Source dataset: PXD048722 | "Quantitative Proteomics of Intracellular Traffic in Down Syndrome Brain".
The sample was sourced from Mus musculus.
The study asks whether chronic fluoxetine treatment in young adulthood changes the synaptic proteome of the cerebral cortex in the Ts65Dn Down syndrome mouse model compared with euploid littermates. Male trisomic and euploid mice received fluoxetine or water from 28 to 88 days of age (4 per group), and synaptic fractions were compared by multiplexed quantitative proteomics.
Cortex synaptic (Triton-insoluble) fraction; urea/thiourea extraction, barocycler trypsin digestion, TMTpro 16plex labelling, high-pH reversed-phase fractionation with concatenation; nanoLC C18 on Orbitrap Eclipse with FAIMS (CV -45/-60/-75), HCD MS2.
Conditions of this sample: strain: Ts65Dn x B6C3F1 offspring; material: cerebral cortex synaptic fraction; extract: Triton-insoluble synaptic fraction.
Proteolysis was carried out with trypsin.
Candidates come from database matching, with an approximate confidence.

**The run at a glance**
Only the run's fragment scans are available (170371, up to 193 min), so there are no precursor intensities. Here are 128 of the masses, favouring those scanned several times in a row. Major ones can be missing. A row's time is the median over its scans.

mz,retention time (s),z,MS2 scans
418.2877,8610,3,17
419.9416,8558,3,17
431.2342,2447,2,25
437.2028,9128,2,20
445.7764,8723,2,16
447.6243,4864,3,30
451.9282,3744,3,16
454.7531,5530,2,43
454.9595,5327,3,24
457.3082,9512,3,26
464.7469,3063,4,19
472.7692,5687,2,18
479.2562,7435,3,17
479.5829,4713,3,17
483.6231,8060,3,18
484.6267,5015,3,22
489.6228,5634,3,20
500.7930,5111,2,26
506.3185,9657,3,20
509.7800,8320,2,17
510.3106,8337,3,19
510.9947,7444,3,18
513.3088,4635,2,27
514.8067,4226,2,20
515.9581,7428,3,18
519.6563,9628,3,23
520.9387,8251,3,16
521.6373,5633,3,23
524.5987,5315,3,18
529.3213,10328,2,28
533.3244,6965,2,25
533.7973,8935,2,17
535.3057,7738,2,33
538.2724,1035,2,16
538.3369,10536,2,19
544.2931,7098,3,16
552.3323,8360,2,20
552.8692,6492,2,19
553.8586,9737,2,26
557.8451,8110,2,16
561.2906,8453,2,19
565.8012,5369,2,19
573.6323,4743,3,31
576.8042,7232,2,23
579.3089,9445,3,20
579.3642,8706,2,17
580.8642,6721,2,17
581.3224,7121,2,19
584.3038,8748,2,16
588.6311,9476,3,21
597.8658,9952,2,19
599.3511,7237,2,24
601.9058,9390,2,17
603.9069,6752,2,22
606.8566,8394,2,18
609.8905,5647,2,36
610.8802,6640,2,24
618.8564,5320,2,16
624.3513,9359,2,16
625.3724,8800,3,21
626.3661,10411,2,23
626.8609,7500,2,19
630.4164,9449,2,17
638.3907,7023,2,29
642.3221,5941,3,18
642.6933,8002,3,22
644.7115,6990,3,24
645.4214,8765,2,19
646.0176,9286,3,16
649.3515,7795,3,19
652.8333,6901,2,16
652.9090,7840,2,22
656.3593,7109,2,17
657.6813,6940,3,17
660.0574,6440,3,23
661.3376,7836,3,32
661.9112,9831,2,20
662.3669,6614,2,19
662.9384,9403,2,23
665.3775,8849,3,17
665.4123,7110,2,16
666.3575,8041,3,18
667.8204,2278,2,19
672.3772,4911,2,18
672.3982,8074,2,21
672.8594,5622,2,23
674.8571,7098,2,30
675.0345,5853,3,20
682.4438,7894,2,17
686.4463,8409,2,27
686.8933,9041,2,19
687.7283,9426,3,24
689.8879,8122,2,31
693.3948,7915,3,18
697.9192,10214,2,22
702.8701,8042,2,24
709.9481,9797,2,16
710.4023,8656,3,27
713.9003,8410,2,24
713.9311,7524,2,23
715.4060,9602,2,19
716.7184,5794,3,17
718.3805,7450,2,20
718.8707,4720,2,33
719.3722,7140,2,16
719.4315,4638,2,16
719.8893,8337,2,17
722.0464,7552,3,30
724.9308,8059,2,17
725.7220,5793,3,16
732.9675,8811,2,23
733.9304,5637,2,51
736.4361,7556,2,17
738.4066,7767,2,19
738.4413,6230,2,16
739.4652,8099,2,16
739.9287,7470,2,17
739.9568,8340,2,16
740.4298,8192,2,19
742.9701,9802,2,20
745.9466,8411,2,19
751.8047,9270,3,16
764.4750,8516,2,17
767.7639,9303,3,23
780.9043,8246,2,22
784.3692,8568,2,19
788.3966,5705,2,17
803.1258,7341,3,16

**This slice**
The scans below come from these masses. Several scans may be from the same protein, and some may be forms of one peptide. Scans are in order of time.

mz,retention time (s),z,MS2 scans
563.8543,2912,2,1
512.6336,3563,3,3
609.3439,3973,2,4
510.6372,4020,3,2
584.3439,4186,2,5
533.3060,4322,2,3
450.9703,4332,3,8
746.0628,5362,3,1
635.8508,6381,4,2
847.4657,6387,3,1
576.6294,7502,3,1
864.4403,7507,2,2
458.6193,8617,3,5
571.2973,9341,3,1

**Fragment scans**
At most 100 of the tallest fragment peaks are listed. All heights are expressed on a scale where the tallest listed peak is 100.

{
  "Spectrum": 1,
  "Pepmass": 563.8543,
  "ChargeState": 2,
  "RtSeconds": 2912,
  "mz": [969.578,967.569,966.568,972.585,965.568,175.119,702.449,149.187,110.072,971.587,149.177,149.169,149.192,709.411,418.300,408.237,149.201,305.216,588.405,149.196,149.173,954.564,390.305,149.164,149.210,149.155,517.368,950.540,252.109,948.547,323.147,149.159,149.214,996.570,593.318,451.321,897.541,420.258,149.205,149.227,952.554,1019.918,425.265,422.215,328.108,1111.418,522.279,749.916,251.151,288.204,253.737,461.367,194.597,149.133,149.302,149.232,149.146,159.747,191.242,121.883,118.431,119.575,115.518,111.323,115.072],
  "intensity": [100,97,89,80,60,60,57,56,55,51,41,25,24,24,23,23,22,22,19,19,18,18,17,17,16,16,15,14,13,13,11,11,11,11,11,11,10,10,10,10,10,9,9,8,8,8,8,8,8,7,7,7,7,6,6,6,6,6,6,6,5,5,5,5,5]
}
Sequences that fit:
#1 (tmtpro)-IVANHIR | 98%
Ions assigned:
175.119  y1
288.204  y2
425.265  y3
709.411  y6
418.300  b1
517.368  b2
588.405  b3
702.449  b4
420.258  b5++
408.237  y3-NH3
522.279  y4-NH3
593.318  y5-NH3
390.305  a1
323.147  int(ANH)
422.215  int(VANH)
110.072  imm(H)
305.216  cleaved tag

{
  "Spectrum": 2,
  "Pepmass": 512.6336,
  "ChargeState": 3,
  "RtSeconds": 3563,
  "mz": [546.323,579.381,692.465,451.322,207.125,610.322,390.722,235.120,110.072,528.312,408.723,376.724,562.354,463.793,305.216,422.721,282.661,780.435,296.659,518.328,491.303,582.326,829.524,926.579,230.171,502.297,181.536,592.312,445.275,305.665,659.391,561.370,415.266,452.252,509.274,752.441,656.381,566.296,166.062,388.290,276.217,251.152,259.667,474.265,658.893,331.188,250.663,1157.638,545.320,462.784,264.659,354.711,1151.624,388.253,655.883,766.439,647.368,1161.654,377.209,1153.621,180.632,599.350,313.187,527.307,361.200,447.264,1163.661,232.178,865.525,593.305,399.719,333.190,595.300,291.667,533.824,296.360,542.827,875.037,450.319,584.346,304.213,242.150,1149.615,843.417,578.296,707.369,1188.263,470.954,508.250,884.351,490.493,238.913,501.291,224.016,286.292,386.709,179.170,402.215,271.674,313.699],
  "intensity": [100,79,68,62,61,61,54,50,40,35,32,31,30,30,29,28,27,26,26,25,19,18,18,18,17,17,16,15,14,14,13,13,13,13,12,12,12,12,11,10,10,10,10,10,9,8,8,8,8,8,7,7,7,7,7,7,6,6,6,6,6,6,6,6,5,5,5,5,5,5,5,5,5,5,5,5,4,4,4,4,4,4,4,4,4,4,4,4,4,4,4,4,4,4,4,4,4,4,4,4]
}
Sequences that fit:
#1 (tmtpro)-M(ox)GTPHLQK(tmtpro) | 99%
Ions assigned:
451.322  y1
579.381  y2
692.465  y3
829.524  y4
415.266  y4++
926.579  y5
463.793  y5++
542.827  y7++
452.252  b1
509.274  b2
610.322  b3
707.369  b4
422.721  b5++
561.370  y2-H2O
562.354  y2-NH3
533.824  y7-H2O++
445.275  b2-CH4SO
546.323  b3-CH4SO
592.312  b3-H2O
780.435  b5-CH4SO
582.326  a3
491.303  precursor-CH4SO+++
110.072  imm(H)
305.216  cleaved tag

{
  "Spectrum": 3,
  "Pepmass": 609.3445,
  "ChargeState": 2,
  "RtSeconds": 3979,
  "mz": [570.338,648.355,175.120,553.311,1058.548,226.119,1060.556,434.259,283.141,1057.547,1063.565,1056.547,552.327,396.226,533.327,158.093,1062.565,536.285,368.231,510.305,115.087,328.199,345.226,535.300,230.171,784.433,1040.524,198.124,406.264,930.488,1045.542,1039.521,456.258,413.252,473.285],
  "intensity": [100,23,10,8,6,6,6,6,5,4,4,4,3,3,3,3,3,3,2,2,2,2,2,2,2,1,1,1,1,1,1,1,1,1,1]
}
Sequences that fit:
#1 (tmtpro)-EVDPQGLR | 99%
Ions assigned:
175.120  y1
345.226  y3
473.285  y4
570.338  y5
784.433  y7
434.259  b1
533.327  b2
648.355  b3
930.488  b6
158.093  y1-NH3
328.199  y3-NH3
456.258  y4-NH3
553.311  y5-NH3
406.264  a1
198.124  int(PQ-CO)
226.119  int(PQ)
283.141  int(PQG)
396.226  int(PQGL)

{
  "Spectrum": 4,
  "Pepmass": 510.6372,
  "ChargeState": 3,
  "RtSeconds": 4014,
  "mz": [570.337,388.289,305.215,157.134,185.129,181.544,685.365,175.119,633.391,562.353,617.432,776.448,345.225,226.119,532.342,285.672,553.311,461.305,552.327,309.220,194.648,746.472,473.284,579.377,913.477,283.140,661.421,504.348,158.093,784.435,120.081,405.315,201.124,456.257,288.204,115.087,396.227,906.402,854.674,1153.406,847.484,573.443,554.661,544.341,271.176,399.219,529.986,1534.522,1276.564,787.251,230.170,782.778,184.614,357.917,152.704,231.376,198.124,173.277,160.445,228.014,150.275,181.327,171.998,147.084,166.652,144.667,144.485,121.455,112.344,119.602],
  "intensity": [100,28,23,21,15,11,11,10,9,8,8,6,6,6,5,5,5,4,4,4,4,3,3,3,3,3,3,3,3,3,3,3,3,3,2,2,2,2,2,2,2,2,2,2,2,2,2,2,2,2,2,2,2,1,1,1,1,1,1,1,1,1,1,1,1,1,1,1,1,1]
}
Compared with scan 3, the neutral mass is about 312.22 Da heavier. Recurring here: that scan's y1, y3, y4, y5 and y7. Shifted by that mass: that scan's b1 to 746.472 (b4 here).
Sequences that fit:
#1 LAK(tmtpro)EVDPQGLR | 99%
Ions assigned:
175.119  y1
288.204  y2
345.225  y3
473.284  y4
570.337  y5
285.672  y5++
685.365  y6
784.435  y7
913.477  y8
185.129  b2
617.432  b3
309.220  b3++
746.472  b4
158.093  y1-NH3
271.176  y2-NH3
456.257  y4-NH3
553.311  y5-NH3
157.134  a2
198.124  int(PQ-CO)
226.119  int(PQ)
283.140  int(PQG)
396.227  int(PQGL)
504.348  int(AK(tmtpro))
544.341  int(K(tmtpro)E-H2O)
562.353  int(K(tmtpro)E)
633.391  int(AK(tmtpro)E)
661.421  int(K(tmtpro)EV)
776.448  int(K(tmtpro)EVD)
305.215  cleaved tag

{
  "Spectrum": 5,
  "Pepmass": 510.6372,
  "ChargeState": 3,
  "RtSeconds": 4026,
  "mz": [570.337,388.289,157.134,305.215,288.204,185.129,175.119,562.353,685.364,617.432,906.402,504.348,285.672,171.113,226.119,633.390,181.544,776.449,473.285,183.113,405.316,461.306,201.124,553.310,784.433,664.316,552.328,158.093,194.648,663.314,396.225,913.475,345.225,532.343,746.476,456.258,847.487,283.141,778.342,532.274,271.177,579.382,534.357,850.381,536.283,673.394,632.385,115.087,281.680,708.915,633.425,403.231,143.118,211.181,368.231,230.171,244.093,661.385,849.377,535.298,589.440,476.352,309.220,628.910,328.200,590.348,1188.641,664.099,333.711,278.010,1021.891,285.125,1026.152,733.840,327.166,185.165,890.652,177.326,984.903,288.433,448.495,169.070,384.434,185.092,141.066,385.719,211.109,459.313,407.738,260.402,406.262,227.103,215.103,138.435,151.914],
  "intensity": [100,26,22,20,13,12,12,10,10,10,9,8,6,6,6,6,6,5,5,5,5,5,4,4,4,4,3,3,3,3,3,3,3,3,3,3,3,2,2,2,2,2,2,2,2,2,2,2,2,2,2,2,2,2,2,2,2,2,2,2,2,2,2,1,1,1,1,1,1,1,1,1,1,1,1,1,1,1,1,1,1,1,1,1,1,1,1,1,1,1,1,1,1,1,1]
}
Same precursor as scan 4 and at about the same time. Recurring here: that scan's y2, y3, y4, y5, y5++, y6, y7 and y8.
Sequences that fit:
#1 LAK(tmtpro)EVDPQGLR | 99%
Ions assigned:
175.119  y1
288.204  y2
345.225  y3
473.285  y4
570.337  y5
285.672  y5++
685.364  y6
784.433  y7
913.475  y8
673.394  y9++
708.915  y10++
185.129  b2
617.432  b3
309.220  b3++
746.476  b4
158.093  y1-NH3
271.177  y2-NH3
328.200  y3-NH3
456.258  y4-NH3
553.310  y5-NH3
157.134  a2
589.440  a3
143.118  int(GL-CO)
171.113  int(GL)
215.103  int(VD)
226.119  int(PQ)
283.141  int(PQG)
396.225  int(PQGL)
476.352  int(AK(tmtpro)-CO)
504.348  int(AK(tmtpro))
534.357  int(K(tmtpro)E-CO)
562.353  int(K(tmtpro)E)
633.390  int(AK(tmtpro)E)
776.449  int(K(tmtpro)EVD)
305.215  cleaved tag

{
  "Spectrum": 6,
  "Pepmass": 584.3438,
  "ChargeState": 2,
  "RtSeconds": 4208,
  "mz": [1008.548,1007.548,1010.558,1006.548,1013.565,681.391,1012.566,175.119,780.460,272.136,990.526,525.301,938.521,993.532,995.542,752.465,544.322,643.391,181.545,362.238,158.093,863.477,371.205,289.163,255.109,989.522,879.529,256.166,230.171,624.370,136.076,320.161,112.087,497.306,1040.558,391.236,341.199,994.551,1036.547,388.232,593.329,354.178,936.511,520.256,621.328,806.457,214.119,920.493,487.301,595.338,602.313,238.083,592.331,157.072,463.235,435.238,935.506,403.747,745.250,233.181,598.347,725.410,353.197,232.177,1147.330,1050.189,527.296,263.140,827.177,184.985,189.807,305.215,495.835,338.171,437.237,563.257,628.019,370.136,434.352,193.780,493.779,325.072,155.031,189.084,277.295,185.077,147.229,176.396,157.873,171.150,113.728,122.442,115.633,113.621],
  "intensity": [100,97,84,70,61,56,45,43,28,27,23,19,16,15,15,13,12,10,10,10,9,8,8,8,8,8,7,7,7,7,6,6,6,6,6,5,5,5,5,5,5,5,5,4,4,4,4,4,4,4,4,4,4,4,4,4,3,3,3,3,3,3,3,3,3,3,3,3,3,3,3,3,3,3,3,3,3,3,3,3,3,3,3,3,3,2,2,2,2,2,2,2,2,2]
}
Sequences that fit:
#1 (tmtpro)-GYVGVVNR | 99%
Ions assigned:
175.119  y1
289.163  y2
388.232  y3
487.301  y4
544.322  y5
643.391  y6
806.457  y7
362.238  b1
525.301  b2
624.370  b3
681.391  b4
780.460  b5
879.529  b6
158.093  y1-NH3
272.136  y2-NH3
371.205  y3-NH3
527.296  y5-NH3
497.306  a2
752.465  a5
256.166  int(VGV)
320.161  int(YVG)
112.087  imm(R-NH3)
136.076  imm(Y)
305.215  cleaved tag

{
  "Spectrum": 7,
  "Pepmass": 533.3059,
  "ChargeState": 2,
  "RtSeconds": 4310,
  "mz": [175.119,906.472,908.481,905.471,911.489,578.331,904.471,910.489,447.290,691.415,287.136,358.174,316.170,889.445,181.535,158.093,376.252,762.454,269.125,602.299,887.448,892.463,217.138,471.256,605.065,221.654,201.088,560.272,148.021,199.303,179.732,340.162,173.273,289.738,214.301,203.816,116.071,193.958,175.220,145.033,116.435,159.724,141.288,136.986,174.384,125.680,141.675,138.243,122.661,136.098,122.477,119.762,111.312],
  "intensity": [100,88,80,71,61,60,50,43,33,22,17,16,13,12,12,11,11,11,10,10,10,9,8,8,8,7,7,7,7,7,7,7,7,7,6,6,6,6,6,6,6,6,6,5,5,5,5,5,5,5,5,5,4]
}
Sequences that fit:
#1 (tmtpro)-AAMLAER | 98%
Ions assigned:
175.119  y1
376.252  b1
447.290  b2
578.331  b3
691.415  b4
762.454  b5
158.093  y1-NH3
287.136  y2-NH3
358.174  y3-NH3
471.256  y4-NH3
602.299  y5-NH3
316.170  int(AML)

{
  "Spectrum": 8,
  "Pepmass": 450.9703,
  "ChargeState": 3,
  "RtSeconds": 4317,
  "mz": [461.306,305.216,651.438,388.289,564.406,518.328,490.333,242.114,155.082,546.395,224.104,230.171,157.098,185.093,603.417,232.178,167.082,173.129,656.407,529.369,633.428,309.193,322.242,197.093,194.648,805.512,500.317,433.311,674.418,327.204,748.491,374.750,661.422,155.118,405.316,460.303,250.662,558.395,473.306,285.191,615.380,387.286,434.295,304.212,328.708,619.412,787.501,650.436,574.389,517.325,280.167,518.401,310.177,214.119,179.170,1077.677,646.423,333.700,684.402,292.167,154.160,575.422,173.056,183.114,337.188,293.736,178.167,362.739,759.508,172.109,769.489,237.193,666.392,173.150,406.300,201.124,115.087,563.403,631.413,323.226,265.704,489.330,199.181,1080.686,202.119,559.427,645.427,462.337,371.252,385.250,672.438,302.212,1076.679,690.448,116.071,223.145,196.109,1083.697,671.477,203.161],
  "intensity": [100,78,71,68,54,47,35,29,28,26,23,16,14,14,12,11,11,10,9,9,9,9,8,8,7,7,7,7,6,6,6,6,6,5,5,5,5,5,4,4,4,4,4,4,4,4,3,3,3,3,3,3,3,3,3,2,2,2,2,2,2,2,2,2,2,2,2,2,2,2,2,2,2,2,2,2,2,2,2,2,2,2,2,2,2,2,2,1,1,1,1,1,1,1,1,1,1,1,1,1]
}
Sequences that fit:
#1 LK(tmtpro)GPSLK(tmtpro) | 98%
Ions assigned:
564.406  y2
651.438  y3
748.491  y4
374.750  y4++
805.512  y5
619.412  y6++
546.395  b2
603.417  b3
302.212  b3++
787.501  b5
433.311  y1-H2O
434.295  y1-NH3
633.428  y3-H2O
529.369  b2-NH3
769.489  b5-H2O
385.250  b5-H2O++
518.401  a2
575.422  a3
759.508  a5
224.104  int(GPS-H2O)
242.114  int(GPS)
674.418  int(K(tmtpro)GPS)
305.216  cleaved tag

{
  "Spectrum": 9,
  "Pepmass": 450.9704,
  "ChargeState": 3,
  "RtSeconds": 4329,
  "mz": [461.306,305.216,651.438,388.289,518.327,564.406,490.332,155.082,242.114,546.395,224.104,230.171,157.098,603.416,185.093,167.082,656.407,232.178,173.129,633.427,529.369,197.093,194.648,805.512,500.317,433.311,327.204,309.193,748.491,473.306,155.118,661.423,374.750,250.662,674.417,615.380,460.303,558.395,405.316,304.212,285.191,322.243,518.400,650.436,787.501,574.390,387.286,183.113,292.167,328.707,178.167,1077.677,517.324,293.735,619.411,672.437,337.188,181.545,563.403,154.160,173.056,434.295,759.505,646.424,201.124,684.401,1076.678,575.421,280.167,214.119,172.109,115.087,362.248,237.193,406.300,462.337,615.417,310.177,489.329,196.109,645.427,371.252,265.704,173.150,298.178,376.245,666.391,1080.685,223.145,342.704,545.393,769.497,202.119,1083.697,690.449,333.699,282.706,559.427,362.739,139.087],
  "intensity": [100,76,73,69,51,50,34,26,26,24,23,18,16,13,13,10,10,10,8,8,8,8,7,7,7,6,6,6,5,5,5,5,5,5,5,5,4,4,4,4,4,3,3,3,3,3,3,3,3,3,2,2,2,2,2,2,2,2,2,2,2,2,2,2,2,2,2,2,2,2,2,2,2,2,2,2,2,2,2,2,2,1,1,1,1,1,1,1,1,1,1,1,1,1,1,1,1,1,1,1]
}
The same precursor as scan 8 and at about the same time. The peaks in common include scan 8's b3, b5, y2, y3, y4, y4++, y5 and y6++.
Sequences that fit:
#1 LK(tmtpro)GPSLK(tmtpro) | 98%
Ions assigned:
564.406  y2
282.706  y2++
651.438  y3
748.491  y4
374.750  y4++
805.512  y5
619.411  y6++
546.395  b2
603.416  b3
787.501  b5
433.311  y1-H2O
434.295  y1-NH3
633.427  y3-H2O
529.369  b2-NH3
769.497  b5-H2O
518.400  a2
575.421  a3
759.505  a5
224.104  int(GPS-H2O)
242.114  int(GPS)
280.167  int(PSL-H2O)
298.178  int(PSL)
674.417  int(K(tmtpro)GPS)
305.216  cleaved tag

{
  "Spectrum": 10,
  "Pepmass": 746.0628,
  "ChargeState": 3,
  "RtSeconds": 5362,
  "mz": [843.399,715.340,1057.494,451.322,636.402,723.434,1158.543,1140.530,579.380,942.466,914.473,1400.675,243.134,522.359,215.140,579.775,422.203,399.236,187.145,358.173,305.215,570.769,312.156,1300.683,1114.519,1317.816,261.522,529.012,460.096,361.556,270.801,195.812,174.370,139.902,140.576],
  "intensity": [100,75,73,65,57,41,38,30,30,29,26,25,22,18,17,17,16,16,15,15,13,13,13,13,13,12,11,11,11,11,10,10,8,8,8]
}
Sequences that fit:
#1 RIEGSGDQVDTLELSGGAK(tmtpro) | 99%
Ions assigned:
451.322  y1
522.359  y2
579.380  y3
636.402  y4
723.434  y5
399.236  b3
715.340  b7
358.173  b7++
843.399  b8
422.203  b8++
942.466  b9
1057.494  b10
1158.543  b11
579.775  b11++
1400.675  b13
1140.530  b11-H2O
570.769  b11-H2O++
914.473  a9
187.145  int(TL-CO)
215.140  int(TL)
243.134  int(IE)
305.215  cleaved tag

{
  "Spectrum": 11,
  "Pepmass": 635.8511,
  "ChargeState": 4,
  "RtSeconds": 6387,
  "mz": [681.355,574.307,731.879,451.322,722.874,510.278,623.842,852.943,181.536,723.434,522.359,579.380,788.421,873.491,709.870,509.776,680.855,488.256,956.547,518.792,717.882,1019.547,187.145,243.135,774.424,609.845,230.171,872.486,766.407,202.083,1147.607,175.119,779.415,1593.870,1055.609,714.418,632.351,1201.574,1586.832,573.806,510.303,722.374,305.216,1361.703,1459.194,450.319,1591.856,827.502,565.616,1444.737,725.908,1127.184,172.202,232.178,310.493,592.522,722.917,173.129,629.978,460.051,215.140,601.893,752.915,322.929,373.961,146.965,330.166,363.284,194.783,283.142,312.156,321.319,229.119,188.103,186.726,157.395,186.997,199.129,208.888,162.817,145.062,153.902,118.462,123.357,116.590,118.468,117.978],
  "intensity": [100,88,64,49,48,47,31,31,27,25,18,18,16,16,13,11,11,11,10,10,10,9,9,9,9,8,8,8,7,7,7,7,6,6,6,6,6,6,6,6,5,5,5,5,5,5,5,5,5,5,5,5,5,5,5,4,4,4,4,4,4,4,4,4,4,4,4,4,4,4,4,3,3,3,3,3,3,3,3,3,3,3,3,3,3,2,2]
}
Relative to scan 10, the neutral mass is about 304.21 Da heavier. Recurring here: that scan's y1, y2, y3 and y5. Shifted by that mass, divided by the ion's charge: scan 10's b7 to 1019.547, b7++ to 510.278, b8 to 1147.607, b8++ to 574.307, b10 to 1361.703.
Sequences that fit:
#1 (tmtpro)-RIEGSGDQVDTLELSGGAK(tmtpro) | 99%
Ions assigned:
451.322  y1
522.359  y2
579.380  y3
723.434  y5
1019.547  b7
510.278  b7++
1147.607  b8
574.307  b8++
623.842  b9++
1361.703  b10
681.355  b10++
731.879  b11++
788.421  b12++
852.943  b13++
752.915  y12-NH3++
1444.737  b11-H2O
722.874  b11-H2O++
779.415  b12-H2O++
145.062  int(GS)
187.145  int(TL-CO)
202.083  int(GSG)
215.140  int(TL)
243.135  int(IE)
312.156  int(DTL-H2O)
330.166  int(DTL)
305.216  cleaved tag

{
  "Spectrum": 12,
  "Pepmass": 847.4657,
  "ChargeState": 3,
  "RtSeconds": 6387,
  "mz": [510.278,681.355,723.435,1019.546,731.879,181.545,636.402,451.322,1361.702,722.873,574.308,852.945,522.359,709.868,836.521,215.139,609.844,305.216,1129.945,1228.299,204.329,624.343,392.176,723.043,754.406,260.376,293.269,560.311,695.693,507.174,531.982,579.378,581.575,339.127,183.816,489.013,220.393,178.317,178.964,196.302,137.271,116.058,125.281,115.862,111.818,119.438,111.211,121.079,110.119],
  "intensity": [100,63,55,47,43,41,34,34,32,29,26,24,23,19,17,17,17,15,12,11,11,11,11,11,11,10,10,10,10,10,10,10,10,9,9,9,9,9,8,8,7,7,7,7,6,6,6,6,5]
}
The same neutral mass as scan 11, at another charge and at about the same time. Recurring here: scan 11's b10, b10++, b11++, b13++, y1, y2, y3 and y5.
Sequences that fit:
#1 (tmtpro)-RIEGSGDQVDTLELSGGAK(tmtpro) | 99%
Ions assigned:
451.322  y1
522.359  y2
579.378  y3
636.402  y4
723.435  y5
836.521  y6
1019.546  b7
510.278  b7++
574.308  b8++
1361.702  b10
681.355  b10++
731.879  b11++
852.945  b13++
722.873  b11-H2O++
215.139  int(TL)
305.216  cleaved tag

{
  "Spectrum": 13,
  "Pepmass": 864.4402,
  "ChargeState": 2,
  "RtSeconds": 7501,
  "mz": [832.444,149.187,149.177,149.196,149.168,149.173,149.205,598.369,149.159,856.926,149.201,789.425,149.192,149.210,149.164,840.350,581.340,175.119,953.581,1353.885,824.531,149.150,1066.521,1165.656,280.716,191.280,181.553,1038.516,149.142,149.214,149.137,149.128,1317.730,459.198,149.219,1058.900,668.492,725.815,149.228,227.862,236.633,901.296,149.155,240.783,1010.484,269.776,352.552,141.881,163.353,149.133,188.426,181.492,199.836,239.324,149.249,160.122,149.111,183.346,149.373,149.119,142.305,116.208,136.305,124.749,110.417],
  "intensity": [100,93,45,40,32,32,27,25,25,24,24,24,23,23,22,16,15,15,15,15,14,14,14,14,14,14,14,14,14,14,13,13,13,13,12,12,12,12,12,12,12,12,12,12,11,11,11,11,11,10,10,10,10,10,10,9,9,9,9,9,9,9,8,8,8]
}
Sequences that fit:
#1 (ac)-GNREM(ox)EELIPLVNR | 90%
Ions assigned:
175.119  y1
598.369  y5
824.531  y7
953.581  y8
581.340  y5-NH3
1165.656  y10-CH4SO
840.350  b7-CH4SO
1066.521  b9-CH4SO
832.444  precursor-CH4SO++

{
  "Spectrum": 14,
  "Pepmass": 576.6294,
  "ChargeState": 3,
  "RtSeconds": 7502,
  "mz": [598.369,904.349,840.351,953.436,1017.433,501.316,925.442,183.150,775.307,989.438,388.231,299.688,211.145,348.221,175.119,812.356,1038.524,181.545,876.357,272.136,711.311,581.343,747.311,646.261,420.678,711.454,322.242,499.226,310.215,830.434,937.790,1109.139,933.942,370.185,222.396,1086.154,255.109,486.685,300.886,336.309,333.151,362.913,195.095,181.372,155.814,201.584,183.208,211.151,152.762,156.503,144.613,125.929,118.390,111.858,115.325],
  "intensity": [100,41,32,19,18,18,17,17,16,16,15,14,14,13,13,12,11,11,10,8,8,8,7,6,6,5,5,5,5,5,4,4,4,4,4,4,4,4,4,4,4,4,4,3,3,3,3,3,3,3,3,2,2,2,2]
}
Sequences that fit:
#1 (ac)-GNREM(ox)EELIPLVNR | 99%
Ions assigned:
175.119  y1
388.231  y3
501.316  y4
598.369  y5
299.688  y5++
711.454  y6
370.185  b3
499.226  b4
646.261  b5
775.307  b6
904.349  b7
1017.433  b8
272.136  y2-NH3
581.343  y5-NH3
711.311  b6-CH4SO
840.351  b7-CH4SO
953.436  b8-CH4SO
747.311  a6
876.357  a7
989.438  a8
183.150  int(IP-CO)
211.145  int(IP)
310.215  int(PLV)

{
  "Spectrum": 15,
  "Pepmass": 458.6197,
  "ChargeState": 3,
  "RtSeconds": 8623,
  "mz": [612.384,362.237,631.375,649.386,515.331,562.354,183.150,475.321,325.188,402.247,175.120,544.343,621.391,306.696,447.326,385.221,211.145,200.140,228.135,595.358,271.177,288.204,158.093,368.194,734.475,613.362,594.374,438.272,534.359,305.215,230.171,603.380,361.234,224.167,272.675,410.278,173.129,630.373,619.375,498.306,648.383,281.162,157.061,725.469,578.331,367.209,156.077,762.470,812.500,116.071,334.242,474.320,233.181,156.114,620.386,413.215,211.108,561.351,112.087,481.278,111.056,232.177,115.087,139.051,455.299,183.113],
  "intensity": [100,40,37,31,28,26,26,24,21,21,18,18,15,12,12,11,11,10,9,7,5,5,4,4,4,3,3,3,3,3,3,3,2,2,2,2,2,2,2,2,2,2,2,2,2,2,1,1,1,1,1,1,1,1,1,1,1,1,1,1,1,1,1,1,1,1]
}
Sequences that fit:
#1 (tmtpro)-GISSIPINLR | 99%
Ions assigned:
175.120  y1
288.204  y2
402.247  y3
515.331  y4
612.384  y5
306.696  y5++
725.469  y6
812.500  y7
362.237  b1
475.321  b2
562.354  b3
649.386  b4
762.470  b5
158.093  y1-NH3
271.177  y2-NH3
385.221  y3-NH3
498.306  y4-NH3
595.358  y5-NH3
544.343  b3-H2O
631.375  b4-H2O
334.242  a1
447.326  a2
534.359  a3
621.391  a4
734.475  a5
183.150  int(IP-CO)
200.140  int(IN-CO)
211.145  int(IP)
228.135  int(IN)
325.188  int(PIN)
438.272  int(IPIN)
112.087  imm(R-NH3)
305.215  cleaved tag

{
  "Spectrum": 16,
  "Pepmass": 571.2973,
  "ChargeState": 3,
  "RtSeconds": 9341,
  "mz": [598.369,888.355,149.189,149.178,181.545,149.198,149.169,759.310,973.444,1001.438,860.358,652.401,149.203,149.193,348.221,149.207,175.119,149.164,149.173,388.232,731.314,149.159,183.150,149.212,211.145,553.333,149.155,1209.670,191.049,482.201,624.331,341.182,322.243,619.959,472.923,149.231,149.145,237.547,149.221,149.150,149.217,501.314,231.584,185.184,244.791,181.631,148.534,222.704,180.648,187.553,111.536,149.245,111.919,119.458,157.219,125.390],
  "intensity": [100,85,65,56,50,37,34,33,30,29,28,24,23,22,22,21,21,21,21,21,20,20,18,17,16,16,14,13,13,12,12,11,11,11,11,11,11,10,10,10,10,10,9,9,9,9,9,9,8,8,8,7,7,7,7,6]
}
Against scan 14, this peptide measures about 16.00 Da lighter. The peaks in common include scan 14's y1, y3, y4 and y5. Shifted by that mass: that scan's b6 to 759.310, b7 to 888.355, b8 to 1001.438.
Sequences that fit:
#1 (ac)-GNREMEELIPLVNR | 99%
Ions assigned:
175.119  y1
388.232  y3
501.314  y4
598.369  y5
759.310  b6
888.355  b7
1001.438  b8
482.201  b4-NH3
731.314  a6
860.358  a7
973.444  a8

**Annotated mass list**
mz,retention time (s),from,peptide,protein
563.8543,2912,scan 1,(tmtpro)-IVANHIR,Dnm3
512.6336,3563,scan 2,(tmtpro)-M(ox)GTPHLQK(tmtpro),Dnm3 (or a close relative)
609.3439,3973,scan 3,(tmtpro)-EVDPQGLR,Dnm3 (or a close relative)
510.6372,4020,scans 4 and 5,LAK(tmtpro)EVDPQGLR,Dnm3 (or a close relative)
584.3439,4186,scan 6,(tmtpro)-GYVGVVNR,Dnm3
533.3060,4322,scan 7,(tmtpro)-AAMLAER,Dnm3
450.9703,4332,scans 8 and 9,LK(tmtpro)GPSLK(tmtpro),Dnm3
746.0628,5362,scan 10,RIEGSGDQVDTLELSGGAK(tmtpro),Dnm3
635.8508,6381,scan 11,(tmtpro)-RIEGSGDQVDTLELSGGAK(tmtpro),Dnm3
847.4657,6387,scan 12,(tmtpro)-RIEGSGDQVDTLELSGGAK(tmtpro),Dnm3
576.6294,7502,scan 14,(ac)-GNREM(ox)EELIPLVNR,Dnm3
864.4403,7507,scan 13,(ac)-GNREM(ox)EELIPLVNR,Dnm3
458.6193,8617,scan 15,(tmtpro)-GISSIPINLR,Dnm3
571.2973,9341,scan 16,(ac)-GNREMEELIPLVNR,Dnm3

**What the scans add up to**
- Scans 1, 2, 3, 4, 5, 6, 7, 8, 9, 10, 11, 12, 13, 14, 15 and 16: 10 peptides of Dynamin-3 (Dnm3, Q8BZ98). These scans cover residues 2-15, 114-123, 189-199, 230-237, 250-256, 272-279, 343-361, 420-426 and 459-465 of its 863 residues. 3 of the peptides could also come from a close relative.